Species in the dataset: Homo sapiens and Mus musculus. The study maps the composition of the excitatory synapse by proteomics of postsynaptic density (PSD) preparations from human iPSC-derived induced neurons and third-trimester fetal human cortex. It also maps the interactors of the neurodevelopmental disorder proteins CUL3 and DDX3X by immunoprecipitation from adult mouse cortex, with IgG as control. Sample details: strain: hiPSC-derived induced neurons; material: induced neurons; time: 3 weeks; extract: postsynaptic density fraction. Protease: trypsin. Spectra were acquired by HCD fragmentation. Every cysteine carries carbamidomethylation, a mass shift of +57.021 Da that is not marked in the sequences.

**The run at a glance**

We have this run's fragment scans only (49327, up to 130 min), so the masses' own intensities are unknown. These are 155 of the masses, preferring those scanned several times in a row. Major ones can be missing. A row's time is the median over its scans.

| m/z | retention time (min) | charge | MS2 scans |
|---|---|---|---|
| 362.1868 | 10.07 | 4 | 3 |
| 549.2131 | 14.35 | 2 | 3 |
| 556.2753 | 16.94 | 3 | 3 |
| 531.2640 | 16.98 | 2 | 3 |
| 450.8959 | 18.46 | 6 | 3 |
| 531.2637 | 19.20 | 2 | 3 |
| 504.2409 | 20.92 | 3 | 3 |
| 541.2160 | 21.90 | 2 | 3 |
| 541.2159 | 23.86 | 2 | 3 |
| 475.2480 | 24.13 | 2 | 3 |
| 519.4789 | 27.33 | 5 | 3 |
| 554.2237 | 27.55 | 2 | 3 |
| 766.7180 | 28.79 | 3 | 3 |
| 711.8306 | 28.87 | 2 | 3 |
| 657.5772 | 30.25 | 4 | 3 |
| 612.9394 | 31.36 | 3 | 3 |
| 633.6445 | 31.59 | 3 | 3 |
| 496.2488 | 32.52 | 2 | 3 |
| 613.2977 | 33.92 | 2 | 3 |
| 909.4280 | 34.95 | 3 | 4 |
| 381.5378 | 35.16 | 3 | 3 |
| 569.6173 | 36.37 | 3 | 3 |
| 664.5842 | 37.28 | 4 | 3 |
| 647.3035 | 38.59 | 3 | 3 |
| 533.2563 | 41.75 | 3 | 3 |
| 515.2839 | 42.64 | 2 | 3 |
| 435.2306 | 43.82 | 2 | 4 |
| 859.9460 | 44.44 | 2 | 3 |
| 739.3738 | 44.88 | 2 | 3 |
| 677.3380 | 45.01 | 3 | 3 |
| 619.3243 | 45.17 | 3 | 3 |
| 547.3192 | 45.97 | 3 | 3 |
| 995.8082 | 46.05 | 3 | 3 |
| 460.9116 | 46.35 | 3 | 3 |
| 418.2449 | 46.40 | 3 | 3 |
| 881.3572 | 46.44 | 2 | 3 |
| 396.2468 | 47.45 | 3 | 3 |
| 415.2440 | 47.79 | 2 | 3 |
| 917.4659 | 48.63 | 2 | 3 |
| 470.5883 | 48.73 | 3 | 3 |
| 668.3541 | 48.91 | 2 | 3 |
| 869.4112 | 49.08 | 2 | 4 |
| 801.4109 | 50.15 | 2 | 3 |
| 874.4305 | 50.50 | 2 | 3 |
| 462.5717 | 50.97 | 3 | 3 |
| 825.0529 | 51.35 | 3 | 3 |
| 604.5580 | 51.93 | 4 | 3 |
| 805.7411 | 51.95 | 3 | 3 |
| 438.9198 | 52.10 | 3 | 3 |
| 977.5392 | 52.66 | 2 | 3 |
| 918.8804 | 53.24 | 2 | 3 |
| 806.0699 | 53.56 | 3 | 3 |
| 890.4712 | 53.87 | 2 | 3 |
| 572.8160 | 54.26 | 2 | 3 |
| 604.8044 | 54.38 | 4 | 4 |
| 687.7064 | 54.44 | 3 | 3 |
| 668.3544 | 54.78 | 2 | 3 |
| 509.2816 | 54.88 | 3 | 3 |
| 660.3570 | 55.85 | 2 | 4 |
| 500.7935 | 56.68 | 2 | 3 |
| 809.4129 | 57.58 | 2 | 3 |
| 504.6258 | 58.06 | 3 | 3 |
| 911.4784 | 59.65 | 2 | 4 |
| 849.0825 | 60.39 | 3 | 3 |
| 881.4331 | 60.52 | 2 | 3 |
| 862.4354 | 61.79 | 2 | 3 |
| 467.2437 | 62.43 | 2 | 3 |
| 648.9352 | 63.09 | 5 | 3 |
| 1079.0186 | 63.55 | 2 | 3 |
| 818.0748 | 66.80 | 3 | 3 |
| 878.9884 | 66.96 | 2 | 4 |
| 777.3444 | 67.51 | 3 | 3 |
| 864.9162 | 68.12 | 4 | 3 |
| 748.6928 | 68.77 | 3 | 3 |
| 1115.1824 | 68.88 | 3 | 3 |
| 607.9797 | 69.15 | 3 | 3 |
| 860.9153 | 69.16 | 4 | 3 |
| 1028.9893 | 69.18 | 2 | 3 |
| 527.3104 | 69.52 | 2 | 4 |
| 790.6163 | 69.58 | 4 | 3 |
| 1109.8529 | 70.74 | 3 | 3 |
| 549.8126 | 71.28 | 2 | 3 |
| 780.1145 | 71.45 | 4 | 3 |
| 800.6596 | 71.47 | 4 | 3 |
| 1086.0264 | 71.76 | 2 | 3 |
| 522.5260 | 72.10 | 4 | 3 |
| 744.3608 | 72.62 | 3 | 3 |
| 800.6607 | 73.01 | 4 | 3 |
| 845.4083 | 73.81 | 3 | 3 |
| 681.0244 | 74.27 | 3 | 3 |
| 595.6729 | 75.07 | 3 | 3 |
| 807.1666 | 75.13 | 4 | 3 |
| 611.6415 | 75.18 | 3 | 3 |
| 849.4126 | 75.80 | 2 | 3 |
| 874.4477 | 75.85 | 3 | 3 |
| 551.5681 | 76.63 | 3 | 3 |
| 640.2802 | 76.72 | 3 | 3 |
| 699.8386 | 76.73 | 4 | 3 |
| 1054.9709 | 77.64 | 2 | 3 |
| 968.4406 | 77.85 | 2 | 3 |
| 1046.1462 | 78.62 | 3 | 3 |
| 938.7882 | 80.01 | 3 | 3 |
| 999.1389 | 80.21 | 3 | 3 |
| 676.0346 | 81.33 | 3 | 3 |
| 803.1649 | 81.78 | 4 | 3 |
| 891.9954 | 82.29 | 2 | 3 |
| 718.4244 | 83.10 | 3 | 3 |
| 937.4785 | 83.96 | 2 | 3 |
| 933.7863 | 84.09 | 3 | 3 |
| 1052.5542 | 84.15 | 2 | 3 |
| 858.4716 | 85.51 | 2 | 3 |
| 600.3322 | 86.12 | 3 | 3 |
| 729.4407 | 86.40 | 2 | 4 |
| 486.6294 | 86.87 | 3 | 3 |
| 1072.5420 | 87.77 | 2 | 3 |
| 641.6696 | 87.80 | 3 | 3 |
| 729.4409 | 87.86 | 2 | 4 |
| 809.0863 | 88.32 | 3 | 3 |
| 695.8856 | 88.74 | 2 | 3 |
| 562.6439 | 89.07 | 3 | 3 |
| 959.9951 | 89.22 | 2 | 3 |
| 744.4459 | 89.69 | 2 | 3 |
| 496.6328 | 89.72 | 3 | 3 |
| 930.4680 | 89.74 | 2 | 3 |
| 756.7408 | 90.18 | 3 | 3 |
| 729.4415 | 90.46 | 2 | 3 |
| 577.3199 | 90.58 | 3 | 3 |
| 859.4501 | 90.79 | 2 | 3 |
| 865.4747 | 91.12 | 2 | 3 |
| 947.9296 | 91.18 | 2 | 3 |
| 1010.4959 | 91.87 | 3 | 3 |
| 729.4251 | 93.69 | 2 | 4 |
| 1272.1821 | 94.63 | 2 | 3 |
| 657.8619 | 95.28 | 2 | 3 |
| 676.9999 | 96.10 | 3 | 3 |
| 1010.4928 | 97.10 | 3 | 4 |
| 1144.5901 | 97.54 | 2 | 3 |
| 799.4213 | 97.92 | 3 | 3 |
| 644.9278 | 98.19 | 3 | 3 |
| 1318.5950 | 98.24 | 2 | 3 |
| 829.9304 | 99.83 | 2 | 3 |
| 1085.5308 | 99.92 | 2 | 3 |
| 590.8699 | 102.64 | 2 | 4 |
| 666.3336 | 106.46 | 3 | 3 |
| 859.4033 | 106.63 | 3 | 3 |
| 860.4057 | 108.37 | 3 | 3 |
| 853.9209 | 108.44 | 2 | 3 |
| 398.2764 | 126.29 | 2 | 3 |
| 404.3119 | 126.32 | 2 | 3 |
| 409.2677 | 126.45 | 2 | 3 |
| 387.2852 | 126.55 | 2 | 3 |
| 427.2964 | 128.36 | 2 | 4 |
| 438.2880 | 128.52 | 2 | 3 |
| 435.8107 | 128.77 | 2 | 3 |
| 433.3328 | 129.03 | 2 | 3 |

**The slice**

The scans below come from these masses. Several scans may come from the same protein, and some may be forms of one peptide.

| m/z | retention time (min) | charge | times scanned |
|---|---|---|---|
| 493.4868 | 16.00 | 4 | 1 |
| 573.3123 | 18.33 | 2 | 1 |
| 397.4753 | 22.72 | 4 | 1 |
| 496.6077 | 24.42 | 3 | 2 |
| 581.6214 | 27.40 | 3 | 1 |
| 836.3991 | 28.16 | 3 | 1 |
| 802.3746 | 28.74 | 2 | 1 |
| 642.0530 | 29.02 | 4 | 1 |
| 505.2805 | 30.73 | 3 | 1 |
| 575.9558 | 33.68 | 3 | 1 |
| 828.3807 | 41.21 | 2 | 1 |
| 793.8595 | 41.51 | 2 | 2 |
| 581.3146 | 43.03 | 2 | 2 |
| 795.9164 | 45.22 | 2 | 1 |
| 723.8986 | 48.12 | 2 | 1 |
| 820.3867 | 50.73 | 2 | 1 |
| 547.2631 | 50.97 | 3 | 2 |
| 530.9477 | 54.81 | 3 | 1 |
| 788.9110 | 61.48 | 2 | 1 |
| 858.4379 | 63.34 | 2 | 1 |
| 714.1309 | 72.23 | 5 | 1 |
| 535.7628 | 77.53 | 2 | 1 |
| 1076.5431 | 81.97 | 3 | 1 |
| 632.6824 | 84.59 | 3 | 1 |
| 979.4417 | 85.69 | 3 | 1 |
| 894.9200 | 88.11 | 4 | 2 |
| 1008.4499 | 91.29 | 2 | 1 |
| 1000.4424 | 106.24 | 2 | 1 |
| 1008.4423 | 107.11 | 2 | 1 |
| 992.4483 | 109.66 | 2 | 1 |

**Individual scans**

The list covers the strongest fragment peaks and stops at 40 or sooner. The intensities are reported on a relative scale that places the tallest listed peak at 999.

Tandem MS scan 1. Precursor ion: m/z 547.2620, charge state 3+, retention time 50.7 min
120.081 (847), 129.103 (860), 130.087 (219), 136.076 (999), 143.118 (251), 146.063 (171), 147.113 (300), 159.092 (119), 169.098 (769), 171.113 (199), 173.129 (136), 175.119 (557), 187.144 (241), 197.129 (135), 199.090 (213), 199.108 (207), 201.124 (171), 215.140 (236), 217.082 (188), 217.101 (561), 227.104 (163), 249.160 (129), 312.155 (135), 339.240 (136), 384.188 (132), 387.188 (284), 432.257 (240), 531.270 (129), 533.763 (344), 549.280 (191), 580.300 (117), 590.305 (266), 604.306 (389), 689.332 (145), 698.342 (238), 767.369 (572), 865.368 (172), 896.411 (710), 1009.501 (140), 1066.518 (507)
Sequence: [+42.0106]-AMDTLGIEYGDKER
Confidence: fairly high
Explained peaks: 136.076: Y immonium, 896.411: y7, 767.369: y6, 217.101: a2, 175.119: y1, 1066.518: y9, 604.306: y5, 533.763: y9^2+, 387.188: internal DTLG, 590.305: y10^2+, 143.118: internal LG-CO, 187.144: internal TL-CO, 432.257: y3, 698.342: y12^2+, 215.140: internal TL, 171.113: internal LG, 217.082: internal DT, 689.332: y12-H2O^2+, 1009.501: y8, 197.129: internal TL-H2O, 384.188: y6^2+

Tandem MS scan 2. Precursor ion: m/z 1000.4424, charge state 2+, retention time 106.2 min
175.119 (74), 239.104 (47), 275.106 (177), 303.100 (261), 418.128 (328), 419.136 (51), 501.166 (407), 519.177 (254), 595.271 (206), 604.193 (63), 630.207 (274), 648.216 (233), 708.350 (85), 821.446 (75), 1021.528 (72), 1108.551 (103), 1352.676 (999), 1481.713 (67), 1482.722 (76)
Sequence: [+42.0106]-MEDTEPFSAELLSAMMR
Confidence: fairly high
Explained peaks: 1352.676: y12, 501.166: b4-H2O, 418.128: b3, 630.207: b5-H2O, 303.100: b2, 519.177: b4, 648.216: b5, 595.271: y5, 275.106: a2, 1108.551: y10, 708.350: y6, 1482.722: y13 iso1, 821.446: y7, 175.119: y1, 1021.528: y9, 1481.713: y13

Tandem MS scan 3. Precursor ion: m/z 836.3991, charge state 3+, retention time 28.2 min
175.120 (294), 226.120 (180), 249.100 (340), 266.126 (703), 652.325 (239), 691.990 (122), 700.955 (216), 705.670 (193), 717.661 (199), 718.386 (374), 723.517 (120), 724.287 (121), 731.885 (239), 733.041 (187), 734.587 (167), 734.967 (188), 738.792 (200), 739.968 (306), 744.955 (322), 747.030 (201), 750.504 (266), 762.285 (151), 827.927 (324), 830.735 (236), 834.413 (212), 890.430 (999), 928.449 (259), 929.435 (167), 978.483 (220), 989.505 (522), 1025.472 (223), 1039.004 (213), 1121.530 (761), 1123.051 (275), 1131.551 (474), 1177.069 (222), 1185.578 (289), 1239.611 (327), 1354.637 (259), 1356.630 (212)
Sequence: HQGVMVGMGQKDSYVGDEAQSKR
Confidence: high
Explained peaks: 890.430: y8, 1121.530: y21^2+, 266.126: b2, 989.505: y9, 718.386: y6, 249.100: b2-NH3, 1239.611: y11, 175.120: y1, 1185.578: y22^2+, 1354.637: y12, 928.449: y17^2+, 652.325: b6, 830.735: p-NH3^3+, 1025.472: b10, 1177.069: y22-NH3^2+, 834.413: y15^2+

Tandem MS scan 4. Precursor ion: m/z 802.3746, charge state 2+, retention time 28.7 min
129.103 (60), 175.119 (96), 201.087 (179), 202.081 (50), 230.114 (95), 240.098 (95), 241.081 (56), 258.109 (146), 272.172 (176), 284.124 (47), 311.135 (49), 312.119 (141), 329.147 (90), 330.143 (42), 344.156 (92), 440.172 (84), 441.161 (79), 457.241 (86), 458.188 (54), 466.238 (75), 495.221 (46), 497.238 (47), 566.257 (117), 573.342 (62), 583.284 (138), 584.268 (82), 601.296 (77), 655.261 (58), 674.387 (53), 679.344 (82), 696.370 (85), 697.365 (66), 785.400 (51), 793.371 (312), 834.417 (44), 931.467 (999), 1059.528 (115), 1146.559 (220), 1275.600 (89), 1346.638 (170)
Sequence: QEAESQPCTSTLPR
Confidence: high
Explained peaks: 931.467: y8, 793.371: p-H2O^2+, 1146.559: y10, 201.087: internal EA, 272.172: y2, 1346.638: y12, 258.109: b2, 312.119: b3-NH3, 1059.528: y9, 175.119: y1, 230.114: a2, 240.098: b2-H2O, 329.147: b3, 1275.600: y11, 441.161: b4-NH3, 466.238: y8^2+, 573.342: y5, 241.081: b2-NH3, 458.188: b4, 674.387: y6, 311.135: b3-H2O, 834.417: y7

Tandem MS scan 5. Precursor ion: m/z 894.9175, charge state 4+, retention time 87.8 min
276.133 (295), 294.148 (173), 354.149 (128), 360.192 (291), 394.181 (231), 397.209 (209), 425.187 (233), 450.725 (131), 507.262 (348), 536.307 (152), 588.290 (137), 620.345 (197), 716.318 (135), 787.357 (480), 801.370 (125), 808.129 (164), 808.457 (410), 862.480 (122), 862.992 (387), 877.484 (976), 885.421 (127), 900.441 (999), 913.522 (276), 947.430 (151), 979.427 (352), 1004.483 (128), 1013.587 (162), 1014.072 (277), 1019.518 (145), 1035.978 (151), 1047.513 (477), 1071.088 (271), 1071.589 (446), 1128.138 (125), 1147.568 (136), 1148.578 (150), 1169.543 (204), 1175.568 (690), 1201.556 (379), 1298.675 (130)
Sequence: [+26.0157]-FRCPEALFQPSFLGMESCGIHETTFNSIM[+15.9949]K
Confidence: very low
Explained peaks: 900.441: b7, 1175.568: b9, 787.357: b6, 1047.513: b8, 1201.556: y21^2+, 979.427: y17^2+, 276.133: internal FQ, 394.181: b6^2+, 1169.543: y21-CH4SO^2+, 294.148: y2, 1035.978: y18^2+, 947.430: y17-CH4SO^2+, 1148.578: a9 iso1, 1019.518: a8, 588.290: b9^2+, 1147.568: a9, 716.318: b5, 450.725: b7^2+, 801.370: y21^3+

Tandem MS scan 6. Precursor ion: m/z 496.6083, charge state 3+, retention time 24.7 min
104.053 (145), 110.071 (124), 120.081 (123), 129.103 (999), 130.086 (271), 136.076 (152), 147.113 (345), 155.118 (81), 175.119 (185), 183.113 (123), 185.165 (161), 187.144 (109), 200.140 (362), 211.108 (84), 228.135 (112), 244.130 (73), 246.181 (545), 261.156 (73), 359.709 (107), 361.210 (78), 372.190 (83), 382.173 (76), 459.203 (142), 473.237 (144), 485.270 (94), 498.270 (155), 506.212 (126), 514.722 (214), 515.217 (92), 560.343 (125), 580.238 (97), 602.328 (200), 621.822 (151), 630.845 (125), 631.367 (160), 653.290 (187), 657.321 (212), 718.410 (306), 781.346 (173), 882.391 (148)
Sequence: NLKEDGISAAKDVK
Confidence: high
Explained peaks: 129.103: y1-H2O, 246.181: y2, 200.140: a2, 147.113: y1, 718.410: y7, 130.086: y1-NH3, 657.321: b6, 621.822: b12^2+, 630.845: y12^2+, 560.343: y5, 228.135: b2, 359.709: y7^2+, 485.270: b4, 211.108: b2-NH3, 361.210: y3, 244.130: internal KD

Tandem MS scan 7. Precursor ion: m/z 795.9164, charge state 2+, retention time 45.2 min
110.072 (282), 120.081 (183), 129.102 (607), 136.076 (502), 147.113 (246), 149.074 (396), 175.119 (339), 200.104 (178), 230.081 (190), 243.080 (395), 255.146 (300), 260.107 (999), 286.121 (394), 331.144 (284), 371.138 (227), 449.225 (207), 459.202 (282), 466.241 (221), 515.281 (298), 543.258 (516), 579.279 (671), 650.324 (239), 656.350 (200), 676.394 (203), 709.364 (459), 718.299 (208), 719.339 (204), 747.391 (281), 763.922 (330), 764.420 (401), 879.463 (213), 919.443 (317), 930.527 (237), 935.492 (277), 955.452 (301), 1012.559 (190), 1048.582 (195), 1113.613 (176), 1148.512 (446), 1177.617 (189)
Sequence: [+26.0157]-MQKEITALAPSTM[+15.9949]K
Confidence: fairly high
Explained peaks: 579.279: y5, 129.102: y1-H2O, 543.258: b4, 764.420: p-CH4SO^2+ iso1, 286.121: b2, 763.922: p-CH4SO^2+, 515.281: y5-CH4SO, 935.492: y9, 147.113: y1, 650.324: y6, 656.350: b5, 1048.582: y10, 1012.559: b9, 1177.617: y11, 1113.613: y11-CH4SO

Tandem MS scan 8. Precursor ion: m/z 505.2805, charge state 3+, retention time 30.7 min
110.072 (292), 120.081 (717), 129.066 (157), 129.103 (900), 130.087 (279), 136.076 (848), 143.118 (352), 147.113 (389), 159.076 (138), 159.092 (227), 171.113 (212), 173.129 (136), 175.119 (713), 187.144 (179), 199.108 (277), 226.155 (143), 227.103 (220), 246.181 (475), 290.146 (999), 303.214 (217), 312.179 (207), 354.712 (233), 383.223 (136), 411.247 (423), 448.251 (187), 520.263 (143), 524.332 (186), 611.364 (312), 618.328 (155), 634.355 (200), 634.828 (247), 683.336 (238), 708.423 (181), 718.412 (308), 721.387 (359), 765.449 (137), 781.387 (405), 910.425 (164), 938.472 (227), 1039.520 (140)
Sequence: [+26.0157]-NLKEDGISAAKDVK
Confidence: very low
Explained peaks: 129.103: y1-H2O, 246.181: y2, 147.113: y1, 718.412: y7, 130.087: y1-NH3, 634.828: b12^2+, 683.336: b6, 226.155: a2

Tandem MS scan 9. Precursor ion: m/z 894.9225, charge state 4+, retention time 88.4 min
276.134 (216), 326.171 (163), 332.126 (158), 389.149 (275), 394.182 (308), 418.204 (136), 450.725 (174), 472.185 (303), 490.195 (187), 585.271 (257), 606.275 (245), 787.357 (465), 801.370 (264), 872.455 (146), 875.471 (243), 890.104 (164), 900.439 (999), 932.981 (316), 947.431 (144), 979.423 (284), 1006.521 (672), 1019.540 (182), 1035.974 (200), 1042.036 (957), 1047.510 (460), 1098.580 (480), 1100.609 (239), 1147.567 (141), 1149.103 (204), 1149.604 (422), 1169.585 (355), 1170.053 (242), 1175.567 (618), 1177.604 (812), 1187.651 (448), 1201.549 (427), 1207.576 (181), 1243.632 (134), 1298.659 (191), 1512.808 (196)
Sequence: [+26.0157]-FRCPEALFQPSFLGM[+15.9949]ESCGIHETTFNSIMK
Confidence: very low
Explained peaks: 900.439: b7, 1175.567: b9, 787.357: b6, 1047.510: b8, 1201.549: y21^2+, 394.182: b6^2+, 979.423: y17^2+, 801.370: y21^3+, 585.271: y15^3+, 1035.974: y18^2+, 1207.576: y10, 450.725: b7^2+, 947.431: y17-CH4SO^2+, 1147.567: a9

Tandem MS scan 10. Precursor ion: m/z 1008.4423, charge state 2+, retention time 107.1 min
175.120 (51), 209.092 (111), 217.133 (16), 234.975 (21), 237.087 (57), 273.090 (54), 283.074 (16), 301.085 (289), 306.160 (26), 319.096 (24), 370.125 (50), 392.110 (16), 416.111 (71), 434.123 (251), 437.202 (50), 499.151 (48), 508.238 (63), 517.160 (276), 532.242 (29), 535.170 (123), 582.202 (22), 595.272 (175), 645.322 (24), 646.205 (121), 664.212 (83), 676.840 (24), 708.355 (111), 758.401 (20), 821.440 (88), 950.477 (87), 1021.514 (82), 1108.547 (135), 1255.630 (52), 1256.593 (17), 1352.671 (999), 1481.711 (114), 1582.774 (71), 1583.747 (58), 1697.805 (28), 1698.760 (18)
Compared with scan 2, this peptide measures about 16.00 Da heavier. Recurring here: that scan's y1, y5, y6, y7, y9, y10, y12 and y13. Shifted by that mass: scan 2's b2 to 319.096, b3 to 434.123, b4 to 535.170, b5 to 664.212.
Sequence: [+42.0106]-M[+15.9949]EDTEPFSAELLSAMMR
Confidence: fairly high
Explained peaks: 1352.671: y12, 301.085: b2-H2O, 517.160: b4-H2O, 434.123: b3, 595.272: y5, 1108.547: y10, 535.170: b4, 646.205: b5-H2O, 1481.711: y13, 708.355: y6, 821.440: y7, 950.477: y8, 664.212: b5, 1021.514: y9, 416.111: b3-H2O, 1582.774: y14, 508.238: y4, 1255.630: y11, 175.120: y1, 437.202: y3, 370.125: b3-CH4SO, 532.242: internal PFSAE, 1697.805: y15, 306.160: y2, 319.096: b2, 645.322: internal PFSAEL, 676.840: y12^2+

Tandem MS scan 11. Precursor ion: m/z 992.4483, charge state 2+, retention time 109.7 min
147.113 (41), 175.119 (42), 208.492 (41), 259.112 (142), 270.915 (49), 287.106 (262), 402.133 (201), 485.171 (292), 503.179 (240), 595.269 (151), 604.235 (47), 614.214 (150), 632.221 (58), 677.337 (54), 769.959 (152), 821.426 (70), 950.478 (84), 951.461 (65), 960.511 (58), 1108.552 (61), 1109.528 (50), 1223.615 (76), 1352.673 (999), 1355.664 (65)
Relative to scan 2, the neutral mass is about 15.99 Da lighter. The peaks in common include scan 2's y1, y5, y7, y10 and y12. Shifted by that mass: that scan's b2 to 287.106, b3 to 402.133, b4 to 503.179, b5 to 632.221.
Sequence: [+26.0157]-MEDTEPFSAELLSAMMR
Confidence: fairly high
Explained peaks: 1352.673: y12, 485.171: b4-H2O, 287.106: b2, 503.179: b4, 402.133: b3, 595.269: y5, 614.214: b5-H2O, 259.112: a2, 950.478: y8, 821.426: y7, 1108.552: y10, 632.221: b5, 175.119: y1

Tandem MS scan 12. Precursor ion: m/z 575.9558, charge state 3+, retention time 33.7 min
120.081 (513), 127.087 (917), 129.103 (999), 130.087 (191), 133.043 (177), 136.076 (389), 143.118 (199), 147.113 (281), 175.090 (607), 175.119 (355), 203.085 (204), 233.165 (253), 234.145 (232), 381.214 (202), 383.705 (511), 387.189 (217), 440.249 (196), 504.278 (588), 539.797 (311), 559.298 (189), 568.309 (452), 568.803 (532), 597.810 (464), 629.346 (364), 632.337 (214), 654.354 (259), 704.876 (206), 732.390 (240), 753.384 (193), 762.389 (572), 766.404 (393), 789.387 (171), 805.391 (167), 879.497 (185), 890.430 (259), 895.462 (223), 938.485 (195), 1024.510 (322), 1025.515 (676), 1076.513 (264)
Sequence: AMDTLGIEYGDKERK
Confidence: high
Explained peaks: 129.103: y1-H2O, 175.090: a2, 762.389: y13^2+, 597.810: y10^2+, 136.076: Y immonium, 1024.510: y8, 147.113: y1, 654.354: y11^2+, 895.462: y7, 387.189: internal DTLG, 704.876: y12^2+, 203.085: b2, 753.384: y13-H2O^2+, 130.087: y1-NH3

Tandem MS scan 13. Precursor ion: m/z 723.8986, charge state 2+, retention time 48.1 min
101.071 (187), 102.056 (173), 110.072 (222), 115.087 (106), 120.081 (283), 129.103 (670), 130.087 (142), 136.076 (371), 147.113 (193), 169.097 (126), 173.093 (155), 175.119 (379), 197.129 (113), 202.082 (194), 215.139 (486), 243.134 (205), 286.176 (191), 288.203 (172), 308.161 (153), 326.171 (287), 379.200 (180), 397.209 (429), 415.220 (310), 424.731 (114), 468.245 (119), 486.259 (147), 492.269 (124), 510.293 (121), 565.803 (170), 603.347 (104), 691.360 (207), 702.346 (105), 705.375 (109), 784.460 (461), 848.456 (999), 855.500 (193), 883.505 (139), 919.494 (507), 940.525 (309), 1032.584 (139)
Sequence: EITALAPS[+27.9949]TM[+15.9949]KIK
Confidence: very low
Not ruled out: EITALAPSTM[+15.9949]K[+27.9949]IK (very low); EITALAPST[+27.9949]M[+15.9949]KIK (very low)
Explained peaks, taking the likeliest candidate: 848.456: y7, 129.103: y1-H2O, 919.494: y8, 215.139: a2, 784.460: y7-CH4SO, 397.209: b4-H2O, 415.220: b4, 326.171: b3-H2O, 243.134: b2, 147.113: y1, 855.500: y8-CH4SO, 286.176: internal ITA, 102.056: a1, 173.093: internal TA, 130.087: y1-NH3, 1032.584: y9, 169.097: internal AP, 510.293: b5-H2O, 424.731: y7^2+, 702.346: internal PS[+27.9949]TM[+15.9949]KI

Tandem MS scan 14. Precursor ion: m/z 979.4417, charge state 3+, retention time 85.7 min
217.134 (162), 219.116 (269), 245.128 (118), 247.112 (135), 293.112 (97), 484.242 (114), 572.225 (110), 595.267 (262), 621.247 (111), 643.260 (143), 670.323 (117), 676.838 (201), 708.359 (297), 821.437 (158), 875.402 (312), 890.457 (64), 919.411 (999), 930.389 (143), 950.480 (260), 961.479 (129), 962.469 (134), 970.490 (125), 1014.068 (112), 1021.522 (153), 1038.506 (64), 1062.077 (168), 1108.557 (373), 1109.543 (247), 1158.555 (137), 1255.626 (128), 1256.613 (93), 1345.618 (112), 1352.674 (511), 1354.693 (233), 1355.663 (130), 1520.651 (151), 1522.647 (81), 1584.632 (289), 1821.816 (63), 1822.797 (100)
Against scan 10, this peptide measures about 920.43 Da heavier. Shared peaks include that scan's y6, y7, y8, y9, y10, y11, y12 and y12^2+. Shifted by that mass: that scan's b5 to 1584.632 (b13 here).
Sequence: M[+15.9949]VCDVVSRM[+15.9949]EDTEPFSAELLSAMMR
Confidence: fairly high
Explained peaks: 1352.674: y12, 1108.557: y10, 708.359: y6, 1584.632: b13, 219.116: a2, 595.267: y5, 950.480: y8, 676.838: y12^2+, 217.134: internal PF-CO, 821.437: y7, 1021.522: y9, 1520.651: b13-CH4SO, 1158.555: y20^2+, 247.112: b2, 1255.626: y11, 245.128: internal PF, 1345.618: y23^2+, 621.247: b5

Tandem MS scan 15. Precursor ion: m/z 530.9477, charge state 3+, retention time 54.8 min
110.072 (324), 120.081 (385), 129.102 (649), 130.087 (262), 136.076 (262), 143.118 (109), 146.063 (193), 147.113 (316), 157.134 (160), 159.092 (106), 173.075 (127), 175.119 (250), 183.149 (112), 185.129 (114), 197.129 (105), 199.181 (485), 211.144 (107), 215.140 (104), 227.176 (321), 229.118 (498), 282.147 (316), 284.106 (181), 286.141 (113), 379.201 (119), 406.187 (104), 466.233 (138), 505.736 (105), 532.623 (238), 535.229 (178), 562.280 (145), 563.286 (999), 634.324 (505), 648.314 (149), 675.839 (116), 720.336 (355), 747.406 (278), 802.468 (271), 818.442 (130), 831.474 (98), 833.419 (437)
Sequence: [+26.0157]-M[+15.9949]QKEITALAPSTMK
Confidence: medium
Explained peaks: 563.286: y5, 129.102: y1-H2O, 634.324: y6, 147.113: y1, 282.147: y5^2+, 747.406: y7, 130.087: y1-NH3, 146.063: a1, 284.106: b2-H2O, 466.233: y4, 818.442: y8, 379.201: y3, 286.141: internal PST

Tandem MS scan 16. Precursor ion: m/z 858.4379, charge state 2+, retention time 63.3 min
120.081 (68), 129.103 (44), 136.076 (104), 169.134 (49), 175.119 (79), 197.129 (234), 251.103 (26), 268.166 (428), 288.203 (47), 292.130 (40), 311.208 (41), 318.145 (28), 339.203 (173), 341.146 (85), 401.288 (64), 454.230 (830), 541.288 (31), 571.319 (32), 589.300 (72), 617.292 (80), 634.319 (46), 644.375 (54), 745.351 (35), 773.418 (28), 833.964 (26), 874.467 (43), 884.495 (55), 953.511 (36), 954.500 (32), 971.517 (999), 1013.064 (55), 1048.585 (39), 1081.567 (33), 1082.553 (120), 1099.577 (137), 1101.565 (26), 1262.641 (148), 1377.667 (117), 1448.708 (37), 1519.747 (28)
Sequence: [+26.0157]-IGAADYQPTEQDILR
Confidence: fairly high
Explained peaks: 971.517: y8, 454.230: b5, 268.166: b3, 197.129: b2, 339.203: b4, 1262.641: y10, 1099.577: y9, 1082.553: y9-NH3, 1377.667: y11, 136.076: Y immonium, 617.292: b6, 175.119: y1, 589.300: a6, 401.288: y3, 644.375: y5, 169.134: a2, 288.203: y2, 874.467: y7, 311.208: a4, 292.130: internal YQ, 1448.708: y12, 953.511: y8-H2O, 745.351: b7, 1081.567: y9-H2O, 541.288: y9-H2O^2+, 1519.747: y13, 773.418: y6

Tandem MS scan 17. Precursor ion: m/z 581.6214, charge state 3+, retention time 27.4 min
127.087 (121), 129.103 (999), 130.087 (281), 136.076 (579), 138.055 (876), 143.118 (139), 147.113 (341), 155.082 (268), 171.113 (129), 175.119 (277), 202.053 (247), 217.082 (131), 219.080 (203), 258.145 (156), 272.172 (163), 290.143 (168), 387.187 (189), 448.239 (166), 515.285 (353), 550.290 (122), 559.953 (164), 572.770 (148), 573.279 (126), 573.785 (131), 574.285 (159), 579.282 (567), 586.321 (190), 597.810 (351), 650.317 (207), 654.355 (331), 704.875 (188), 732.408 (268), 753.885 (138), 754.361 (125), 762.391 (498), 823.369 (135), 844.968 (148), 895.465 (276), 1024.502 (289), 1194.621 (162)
Sequence: AM[+15.9949]DTLGIEYGDKERK isolated at M+1
Confidence: high
Explained peaks: 129.103: y1-H2O, 136.076: Y immonium, 762.391: y13^2+, 597.810: y10^2+, 147.113: y1, 654.355: y11^2+, 1024.502: y8, 130.087: y1-NH3, 895.465: y7, 732.408: y6, 155.082: b2-CH4SO, 219.080: b2, 387.187: internal DTLG, 704.875: y12^2+, 448.239: y7^2+, 559.953: p-CH4SO^3+, 1194.621: y10

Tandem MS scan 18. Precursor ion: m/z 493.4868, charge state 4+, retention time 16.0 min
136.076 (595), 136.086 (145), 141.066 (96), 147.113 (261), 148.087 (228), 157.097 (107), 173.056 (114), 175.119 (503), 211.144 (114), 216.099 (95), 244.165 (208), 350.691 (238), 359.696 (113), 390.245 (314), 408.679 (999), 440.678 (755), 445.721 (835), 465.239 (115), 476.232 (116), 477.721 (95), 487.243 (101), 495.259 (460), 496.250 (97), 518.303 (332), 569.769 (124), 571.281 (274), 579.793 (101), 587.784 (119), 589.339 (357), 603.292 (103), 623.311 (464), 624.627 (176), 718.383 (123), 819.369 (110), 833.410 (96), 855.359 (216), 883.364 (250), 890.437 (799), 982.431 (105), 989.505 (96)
Against scan 3, the neutral mass is about 536.26 Da lighter. The peaks in common include scan 3's y1, y6, y8 and y9.
Sequence: VGM[+15.9949]GQKDSYVGDEAQSKR
Confidence: high
Explained peaks: 445.721: y8^2+, 890.437: y8, 136.076: Y immonium, 175.119: y1, 495.259: y9^2+, 589.339: y5, 518.303: y4, 390.245: y3, 350.691: y6-H2O^2+, 624.627: y17^3+, 569.769: b11^2+, 718.383: y6, 173.056: internal GD, 359.696: y6^2+, 819.369: b8, 157.097: b2, 982.431: b9, 989.505: y9, 833.410: y7, 216.099: internal QS

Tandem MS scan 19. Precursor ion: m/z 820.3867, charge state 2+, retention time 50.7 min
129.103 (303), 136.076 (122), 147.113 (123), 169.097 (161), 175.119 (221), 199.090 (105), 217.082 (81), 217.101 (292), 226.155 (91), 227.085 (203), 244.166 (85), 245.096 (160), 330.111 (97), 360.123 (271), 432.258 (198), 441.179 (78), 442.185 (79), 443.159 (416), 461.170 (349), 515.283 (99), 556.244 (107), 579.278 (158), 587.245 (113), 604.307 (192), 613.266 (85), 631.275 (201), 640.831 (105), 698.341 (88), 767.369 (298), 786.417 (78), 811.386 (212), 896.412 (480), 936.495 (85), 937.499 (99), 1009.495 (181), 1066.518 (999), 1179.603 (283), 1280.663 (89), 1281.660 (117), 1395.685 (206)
The same neutral mass as scan 1, at another charge and at about the same time. A modification may sit on another residue here, which would move the fragments between the two sites. The peaks in common include scan 1's y1, y3, y5, y6, y7, y8, y9 and y12^2+.
Sequence: [+26.0157]-AM[+15.9949]DTLGIEYGDKER
Confidence: fairly high
Explained peaks: 1066.518: y9, 896.412: y7, 443.159: b4-H2O, 461.170: b4, 767.369: y6, 217.101: a2, 1179.603: y10, 360.123: b3, 175.119: y1, 811.386: p-H2O^2+, 1395.685: y12, 227.085: b2-H2O, 631.275: b6, 432.258: y3, 604.307: y5, 1009.495: y8, 245.096: b2, 136.076: Y immonium, 1281.660: y11 iso1, 556.244: b5-H2O, 640.831: y11^2+, 1280.663: y11, 698.341: y12^2+, 613.266: b6-H2O, 217.082: internal DT

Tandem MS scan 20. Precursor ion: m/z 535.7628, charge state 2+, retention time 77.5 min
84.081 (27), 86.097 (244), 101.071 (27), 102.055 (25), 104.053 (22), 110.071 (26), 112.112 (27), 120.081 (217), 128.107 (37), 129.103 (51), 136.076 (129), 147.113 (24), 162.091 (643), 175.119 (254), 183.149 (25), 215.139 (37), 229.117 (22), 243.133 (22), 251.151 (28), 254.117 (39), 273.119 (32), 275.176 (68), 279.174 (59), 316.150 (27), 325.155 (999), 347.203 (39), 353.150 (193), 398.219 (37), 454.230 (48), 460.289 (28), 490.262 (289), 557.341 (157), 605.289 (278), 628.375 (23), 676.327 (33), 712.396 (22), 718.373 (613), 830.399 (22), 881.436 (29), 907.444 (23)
Sequence: [+26.0157]-YYLDSLDR
Confidence: medium
Explained peaks: 325.155: a2, 162.091: a1, 718.373: y6, 490.262: y4, 605.289: y5, 175.119: y1, 86.097: L/I immonium, 353.150: b2, 136.076: Y immonium, 273.119: y2-NH3, 881.436: y7, 316.150: internal LDS, 229.117: internal LD

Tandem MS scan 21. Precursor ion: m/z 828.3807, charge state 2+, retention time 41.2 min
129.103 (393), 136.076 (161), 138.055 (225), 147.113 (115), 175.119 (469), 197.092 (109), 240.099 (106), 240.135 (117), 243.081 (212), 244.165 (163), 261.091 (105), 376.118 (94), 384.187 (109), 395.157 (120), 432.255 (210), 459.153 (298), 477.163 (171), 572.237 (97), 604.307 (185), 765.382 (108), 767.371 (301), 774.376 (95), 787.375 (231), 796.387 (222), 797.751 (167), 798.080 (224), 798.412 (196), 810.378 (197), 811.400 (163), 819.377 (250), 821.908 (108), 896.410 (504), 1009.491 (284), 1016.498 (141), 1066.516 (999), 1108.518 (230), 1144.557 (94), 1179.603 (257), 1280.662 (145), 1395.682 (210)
Relative to scan 1, this peptide measures about 15.98 Da heavier. Shared peaks include scan 1's y1, y3, y5, y6, y7, y8 and y9.
Sequence: [+42.0106]-AM[+15.9949]DTLGIEYGDKER
Confidence: fairly high
Explained peaks: 1066.516: y9, 896.410: y7, 175.119: y1, 767.371: y6, 459.153: b4-H2O, 1009.491: y8, 1179.603: y10, 819.377: p-H2O^2+, 796.387: p-CH4SO^2+, 243.081: b2-H2O, 432.255: y3, 1395.682: y12, 604.307: y5, 477.163: b4, 136.076: Y immonium, 1280.662: y11, 197.092: b2-CH4SO, 261.091: b2, 572.237: b5-H2O, 376.118: b3

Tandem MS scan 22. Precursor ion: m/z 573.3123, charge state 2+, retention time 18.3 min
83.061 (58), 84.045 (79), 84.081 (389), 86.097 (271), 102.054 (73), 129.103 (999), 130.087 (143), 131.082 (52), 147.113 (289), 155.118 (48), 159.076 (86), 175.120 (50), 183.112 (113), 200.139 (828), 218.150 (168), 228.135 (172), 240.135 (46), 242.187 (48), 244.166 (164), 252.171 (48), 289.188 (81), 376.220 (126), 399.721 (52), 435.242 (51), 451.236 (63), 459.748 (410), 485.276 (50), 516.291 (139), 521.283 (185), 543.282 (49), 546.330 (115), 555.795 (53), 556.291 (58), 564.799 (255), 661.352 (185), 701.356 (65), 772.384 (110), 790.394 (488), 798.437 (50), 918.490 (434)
Relative to scan 6, this peptide measures about 342.19 Da lighter. Recurring here: scan 6's b2, b4 and y1. Moved by the same mass, divided by the ion's charge: that scan's y5 to 218.150 (y2 here), y7 to 376.220 (y4 here), y12^2+ to 459.748 (y9^2+ here).
Sequence: NLKEDGISAAK
Confidence: high
Explained peaks: 129.103: y1-H2O, 200.139: a2, 790.394: y8, 918.490: y9, 459.748: y9^2+, 84.081: K-NH3 immonium, 147.113: y1, 86.097: L/I immonium, 564.799: p-NH3^2+, 661.352: y7, 228.135: b2, 218.150: y2, 130.087: y1-NH3, 516.291: y10^2+, 376.220: y4, 546.330: y6, 772.384: y8-H2O, 159.076: internal SA, 289.188: y3, 84.045: E-H2O immonium, 102.054: E immonium, 451.236: y9-NH3^2+, 131.082: internal SA-CO, 485.276: b4, 242.187: internal LK

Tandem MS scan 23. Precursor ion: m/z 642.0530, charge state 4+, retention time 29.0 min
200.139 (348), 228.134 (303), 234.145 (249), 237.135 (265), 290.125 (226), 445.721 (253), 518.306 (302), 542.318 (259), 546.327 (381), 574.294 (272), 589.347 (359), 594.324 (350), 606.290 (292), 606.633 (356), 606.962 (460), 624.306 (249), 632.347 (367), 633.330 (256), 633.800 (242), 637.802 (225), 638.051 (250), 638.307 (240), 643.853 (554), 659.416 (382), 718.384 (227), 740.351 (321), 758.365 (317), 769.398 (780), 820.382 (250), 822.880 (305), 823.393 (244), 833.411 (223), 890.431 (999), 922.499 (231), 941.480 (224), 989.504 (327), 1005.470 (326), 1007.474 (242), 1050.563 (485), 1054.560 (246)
Compared with scan 3, this peptide measures about 58.01 Da heavier. Shared peaks include that scan's y6, y8 and y9.
Sequence: [+42.0106]-HQGVM[+15.9949]VGMGQKDSYVGDEAQSKR
Confidence: low
Not ruled out: [+42.0106]-HQGVMVGM[+15.9949]GQKDSYVGDEAQSKR (very low)
Explained peaks, taking the likeliest candidate: 890.431: y8, 589.347: y5, 989.504: y9, 518.306: y4, 606.290: b11^2+, 445.721: y8^2+, 638.051: p-NH3^4+ iso1, 638.307: p-NH3^4+ iso2, 718.384: y6, 290.125: b2-H2O, 637.802: p-NH3^4+, 833.411: y7

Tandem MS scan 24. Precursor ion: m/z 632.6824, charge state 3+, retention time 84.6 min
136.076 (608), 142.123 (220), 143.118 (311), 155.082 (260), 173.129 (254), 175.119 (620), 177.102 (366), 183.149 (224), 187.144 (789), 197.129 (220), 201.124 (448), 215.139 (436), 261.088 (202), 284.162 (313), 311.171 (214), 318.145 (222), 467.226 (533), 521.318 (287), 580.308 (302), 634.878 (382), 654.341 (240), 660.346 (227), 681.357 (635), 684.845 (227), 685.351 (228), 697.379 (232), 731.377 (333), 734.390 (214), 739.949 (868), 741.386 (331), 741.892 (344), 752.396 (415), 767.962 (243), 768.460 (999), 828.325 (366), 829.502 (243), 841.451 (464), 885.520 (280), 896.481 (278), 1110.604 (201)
Sequence: LTSLLEETLNKFNFAR
Confidence: high
Explained peaks: 187.144: a2, 175.119: y1, 841.451: y14^2+, 215.139: b2, 752.396: b13^2+, 741.892: y12^2+ iso1, 741.386: y12^2+, 284.162: b3-H2O, 896.481: y7, 654.341: y5, 685.351: y11^2+ iso1, 684.845: y11^2+, 197.129: b2-H2O, 1110.604: y9

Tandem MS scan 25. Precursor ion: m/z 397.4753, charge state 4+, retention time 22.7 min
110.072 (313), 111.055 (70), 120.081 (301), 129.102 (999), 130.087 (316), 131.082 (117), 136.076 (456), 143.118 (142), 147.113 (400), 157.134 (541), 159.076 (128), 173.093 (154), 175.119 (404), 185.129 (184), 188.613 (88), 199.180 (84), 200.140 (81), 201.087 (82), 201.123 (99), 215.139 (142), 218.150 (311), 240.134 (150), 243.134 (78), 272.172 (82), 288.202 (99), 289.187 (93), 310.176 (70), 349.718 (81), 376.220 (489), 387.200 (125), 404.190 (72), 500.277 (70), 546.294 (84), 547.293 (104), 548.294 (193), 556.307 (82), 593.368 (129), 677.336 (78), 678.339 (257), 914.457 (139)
Relative to scan 22, the neutral mass is about 441.26 Da heavier. Shared peaks include that scan's y1, y2, y3 and y4.
Sequence: AIEKNLKEDGISAAK
Confidence: fairly high
Explained peaks: 129.102: y1-H2O, 157.134: a2, 376.220: y4, 147.113: y1, 130.087: y1-NH3, 218.150: y2, 185.129: b2, 201.123: y2-NH3, 289.187: y3, 188.613: y4^2+, 556.307: b5, 200.140: y2-H2O

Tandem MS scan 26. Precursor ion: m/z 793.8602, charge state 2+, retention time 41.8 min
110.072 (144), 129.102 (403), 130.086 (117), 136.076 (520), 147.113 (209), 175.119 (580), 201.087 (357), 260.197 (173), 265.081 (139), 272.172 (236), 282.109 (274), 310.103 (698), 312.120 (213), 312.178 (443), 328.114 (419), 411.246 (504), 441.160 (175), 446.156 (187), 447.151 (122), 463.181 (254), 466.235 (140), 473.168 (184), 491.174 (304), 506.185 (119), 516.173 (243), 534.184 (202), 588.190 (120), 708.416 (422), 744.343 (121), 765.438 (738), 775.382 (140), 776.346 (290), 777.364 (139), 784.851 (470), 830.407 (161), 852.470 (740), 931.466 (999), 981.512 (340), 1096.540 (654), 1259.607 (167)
Against scan 4, this peptide measures about 17.03 Da lighter. Shared peaks include that scan's y1, y2, y8 and y8^2+. Shifted by that mass: that scan's b3 to 312.120, b4 to 441.160.
Sequence: [-17.0265]-QEAESQPCTSTLPR
Confidence: fairly high
Explained peaks: 931.466: y8, 175.119: y1, 784.851: p-H2O^2+, 272.172: y2, 312.120: b3, 441.160: b4, 466.235: y8^2+

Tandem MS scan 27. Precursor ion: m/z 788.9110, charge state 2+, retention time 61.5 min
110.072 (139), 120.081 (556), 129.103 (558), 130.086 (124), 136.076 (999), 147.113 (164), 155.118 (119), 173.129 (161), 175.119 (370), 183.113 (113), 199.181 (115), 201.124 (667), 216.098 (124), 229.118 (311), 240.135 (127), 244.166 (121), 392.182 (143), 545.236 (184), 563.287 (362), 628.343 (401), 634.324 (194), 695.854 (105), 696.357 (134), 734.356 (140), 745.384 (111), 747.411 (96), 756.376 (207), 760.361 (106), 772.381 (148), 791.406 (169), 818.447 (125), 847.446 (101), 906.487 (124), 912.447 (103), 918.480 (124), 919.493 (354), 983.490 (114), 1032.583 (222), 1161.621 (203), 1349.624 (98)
Sequence: [+27.9949]-MQKEITALAPSTMK
Confidence: medium
Not ruled out: MQK[+27.9949]EITALAPSTMK (very low)
Explained peaks, taking the likeliest candidate: 129.103: y1-H2O, 563.287: y5, 919.493: y9, 1032.583: y10, 1161.621: y11, 634.324: y6, 545.236: b4, 147.113: y1, 818.447: y8, 130.086: y1-NH3, 747.411: y7

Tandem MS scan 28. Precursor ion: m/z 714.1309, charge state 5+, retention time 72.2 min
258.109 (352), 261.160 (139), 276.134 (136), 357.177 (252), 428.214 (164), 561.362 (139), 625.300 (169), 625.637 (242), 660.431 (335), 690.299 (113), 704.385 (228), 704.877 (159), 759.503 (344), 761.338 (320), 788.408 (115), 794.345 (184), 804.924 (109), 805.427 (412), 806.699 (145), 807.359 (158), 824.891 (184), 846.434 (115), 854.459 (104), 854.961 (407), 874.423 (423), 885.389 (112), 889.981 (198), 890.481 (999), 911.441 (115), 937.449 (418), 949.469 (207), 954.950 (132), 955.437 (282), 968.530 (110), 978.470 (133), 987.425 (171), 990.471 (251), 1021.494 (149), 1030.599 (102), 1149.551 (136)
Sequence: FRCPEALFQPSFLGM[+15.9949]ESCGIHETTFNSIM[+15.9949]K
Confidence: low
Explained peaks: 874.423: b7, 761.338: b6, 955.437: b16-NH3^2+, 987.425: y17^2+, 1021.494: b8, 806.699: y21^3+, 1149.551: b9, 954.950: b16-H2O^2+, 846.434: a7, 690.299: b5, 885.389: y15^2+

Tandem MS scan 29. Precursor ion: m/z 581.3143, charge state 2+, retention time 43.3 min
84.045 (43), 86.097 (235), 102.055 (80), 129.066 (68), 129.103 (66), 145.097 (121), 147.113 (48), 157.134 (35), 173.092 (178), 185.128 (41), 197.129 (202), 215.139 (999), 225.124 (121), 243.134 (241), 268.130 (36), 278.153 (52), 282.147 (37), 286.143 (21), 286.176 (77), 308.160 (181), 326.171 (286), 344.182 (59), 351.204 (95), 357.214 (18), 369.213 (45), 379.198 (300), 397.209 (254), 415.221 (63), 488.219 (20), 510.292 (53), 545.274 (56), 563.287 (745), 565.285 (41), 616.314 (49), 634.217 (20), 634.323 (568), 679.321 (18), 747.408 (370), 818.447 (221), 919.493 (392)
Sequence: EITALAPSTMK
Confidence: high
Explained peaks: 215.139: a2, 563.287: y5, 634.323: y6, 919.493: y9, 747.408: y7, 379.198: y3, 326.171: b3-H2O, 397.209: b4-H2O, 243.134: b2, 86.097: L/I immonium, 818.447: y8, 173.092: internal TA, 145.097: internal TA-CO, 225.124: b2-H2O, 102.055: a1, 286.176: internal ITA, 129.103: y1-H2O, 415.221: b4, 344.182: b3, 545.274: y5-H2O, 510.292: b5-H2O, 278.153: y2, 616.314: y6-H2O, 147.113: y1, 369.213: internal LAPS, 84.045: E-H2O immonium, 185.128: internal AL, 282.147: y5^2+, 157.134: internal AL-CO, 357.214: internal TALA

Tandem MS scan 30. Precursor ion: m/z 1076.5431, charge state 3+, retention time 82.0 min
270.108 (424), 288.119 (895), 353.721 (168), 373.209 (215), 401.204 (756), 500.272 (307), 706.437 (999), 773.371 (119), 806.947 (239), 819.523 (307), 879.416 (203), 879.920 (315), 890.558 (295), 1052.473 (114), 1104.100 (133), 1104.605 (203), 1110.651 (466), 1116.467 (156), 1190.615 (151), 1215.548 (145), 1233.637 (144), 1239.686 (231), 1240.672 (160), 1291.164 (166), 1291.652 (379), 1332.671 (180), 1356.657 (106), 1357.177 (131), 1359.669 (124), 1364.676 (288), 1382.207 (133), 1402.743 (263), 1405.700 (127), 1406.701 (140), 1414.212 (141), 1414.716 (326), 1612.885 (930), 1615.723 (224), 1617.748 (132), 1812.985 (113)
Sequence: [+27.9949]-TTGIVM[+15.9949]DSGDGVTHTVPIYEGYALPHAILR
Confidence: low
Explained peaks: 706.437: y6, 1612.885: y14, 288.119: b3, 401.204: b4, 1110.651: y10, 270.108: b3-H2O, 1414.716: y26^2+ iso1, 500.272: b5, 819.523: y7, 890.558: y8, 1364.676: y25^2+, 1402.743: y12, 806.947: y14^2+, 1239.686: y11, 1615.723: b16, 373.209: a4, 1104.605: y20^2+ iso1, 1332.671: y25-CH4SO^2+, 353.721: y6^2+, 1291.164: y24^2+, 1233.637: y23^2+, 1414.212: y26^2+, 1382.207: y26-CH4SO^2+, 1104.100: y20^2+, 1405.700: y26-NH3^2+, 1812.985: y16

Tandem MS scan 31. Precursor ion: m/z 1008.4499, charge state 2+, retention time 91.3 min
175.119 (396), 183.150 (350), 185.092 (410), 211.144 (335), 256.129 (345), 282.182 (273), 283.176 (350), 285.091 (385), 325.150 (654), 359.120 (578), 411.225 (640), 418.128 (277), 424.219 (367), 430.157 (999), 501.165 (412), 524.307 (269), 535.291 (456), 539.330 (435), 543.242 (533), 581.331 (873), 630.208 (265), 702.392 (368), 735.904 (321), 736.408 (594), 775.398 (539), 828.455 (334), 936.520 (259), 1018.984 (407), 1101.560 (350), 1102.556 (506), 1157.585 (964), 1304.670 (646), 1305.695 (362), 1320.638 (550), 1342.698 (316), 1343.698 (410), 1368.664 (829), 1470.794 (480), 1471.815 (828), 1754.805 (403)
Sequence: [+42.0106]-MEDTEPFSAELLSAM[+15.9949]MR
Confidence: very low
Not ruled out: [+42.0106]-MEDTEPFSAELLSAMM[+15.9949]R (very low)
Explained peaks, taking the likeliest candidate: 1368.664: y12, 1304.670: y12-CH4SO, 501.165: b4-H2O, 175.119: y1, 285.091: b2-H2O, 418.128: b3, 630.208: b5-H2O

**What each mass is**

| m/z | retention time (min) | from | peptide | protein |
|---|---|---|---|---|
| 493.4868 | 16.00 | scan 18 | VGM[+15.9949]GQKDSYVGDEAQSKR | ACTB (or a close relative) |
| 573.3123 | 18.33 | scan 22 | NLKEDGISAAK | GNAO1 |
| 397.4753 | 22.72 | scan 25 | AIEKNLKEDGISAAK | GNAO1 |
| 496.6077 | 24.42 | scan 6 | NLKEDGISAAKDVK | GNAO1 |
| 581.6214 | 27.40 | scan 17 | AM[+15.9949]DTLGIEYGDKERK isolated at M+1 | GNAO1 |
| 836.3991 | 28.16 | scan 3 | HQGVMVGMGQKDSYVGDEAQSKR | ACTB (or a close relative) |
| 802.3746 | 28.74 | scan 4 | QEAESQPCTSTLPR | LIN28B |
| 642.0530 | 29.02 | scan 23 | [+42.0106]-HQGVM[+15.9949]VGMGQKDSYVGDEAQSKR (site uncertain) | ACTB (or a close relative) |
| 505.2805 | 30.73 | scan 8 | [+26.0157]-NLKEDGISAAKDVK (only a guess) | GNAO1, if the peptide is right |
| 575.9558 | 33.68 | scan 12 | AMDTLGIEYGDKERK | GNAO1 |
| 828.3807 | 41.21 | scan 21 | [+42.0106]-AM[+15.9949]DTLGIEYGDKER | GNAO1 |
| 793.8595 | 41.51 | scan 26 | [-17.0265]-QEAESQPCTSTLPR | LIN28B |
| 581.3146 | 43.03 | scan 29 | EITALAPSTMK | ACTB (or a close relative) |
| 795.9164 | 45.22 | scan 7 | [+26.0157]-MQKEITALAPSTM[+15.9949]K | ACTB (or a close relative) |
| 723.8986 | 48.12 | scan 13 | EITALAPS[+27.9949]TM[+15.9949]KIK (only a guess) | ACTB (or a close relative), if the peptide is right |
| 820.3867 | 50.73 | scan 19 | [+26.0157]-AM[+15.9949]DTLGIEYGDKER | GNAO1 |
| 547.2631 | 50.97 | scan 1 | [+42.0106]-AMDTLGIEYGDKER | GNAO1 |
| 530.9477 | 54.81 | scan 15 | [+26.0157]-M[+15.9949]QKEITALAPSTMK (uncertain) | ACTB (or a close relative), if the peptide is right |
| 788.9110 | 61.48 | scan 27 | [+27.9949]-MQKEITALAPSTMK (site uncertain) | ACTB (or a close relative) |
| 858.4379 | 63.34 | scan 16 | [+26.0157]-IGAADYQPTEQDILR | GNAO1 |
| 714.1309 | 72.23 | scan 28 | FRCPEALFQPSFLGM[+15.9949]ESCGIHETTFNSIM[+15.9949]K (uncertain) | ACTB (or a close relative), if the peptide is right |
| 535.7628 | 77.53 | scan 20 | [+26.0157]-YYLDSLDR (uncertain) | GNAO1, if the peptide is right |
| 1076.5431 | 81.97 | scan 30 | [+27.9949]-TTGIVM[+15.9949]DSGDGVTHTVPIYEGYALPHAILR (only a guess) | ACTB (or a close relative), if the peptide is right |
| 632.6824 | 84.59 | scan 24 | LTSLLEETLNKFNFAR | NRBP1 |
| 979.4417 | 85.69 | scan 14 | M[+15.9949]VCDVVSRM[+15.9949]EDTEPFSAELLSAMMR | GNAO1 |
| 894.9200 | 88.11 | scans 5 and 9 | [+26.0157]-FRCPEALFQPSFLGMESCGIHETTFNSIM[+15.9949]K (only a guess) | ACTB (or a close relative), if the peptide is right |
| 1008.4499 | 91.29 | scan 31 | [+42.0106]-MEDTEPFSAELLSAM[+15.9949]MR (only a guess) | GNAO1, if the peptide is right |
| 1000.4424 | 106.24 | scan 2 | [+42.0106]-MEDTEPFSAELLSAMMR | GNAO1 |
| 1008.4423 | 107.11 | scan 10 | [+42.0106]-M[+15.9949]EDTEPFSAELLSAMMR | GNAO1 |
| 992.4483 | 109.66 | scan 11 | [+26.0157]-MEDTEPFSAELLSAMMR | GNAO1 |

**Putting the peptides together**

- Scans 1, 2, 6, 10, 11, 12, 14, 16, 17, 19, 21, 22 and 25: 8 peptides of Guanine nucleotide-binding protein G(o) subunit alpha (GNAO1, P09471). These scans cover residues 18-35, 87-101, 106-130 and 163-177 of its 354 residues. Scans 8, 20 and 31 may belong here too.
- Scans 3, 7, 18, 23, 27 and 29: 4 peptides of Actin, cytoplasmic 1 (ACTB, P60709). These scans cover residues 40-62 and 313-326 of its 375 residues. Each could also come from a close relative. Scans 5, 9, 13, 15, 28 and 30 may belong here too.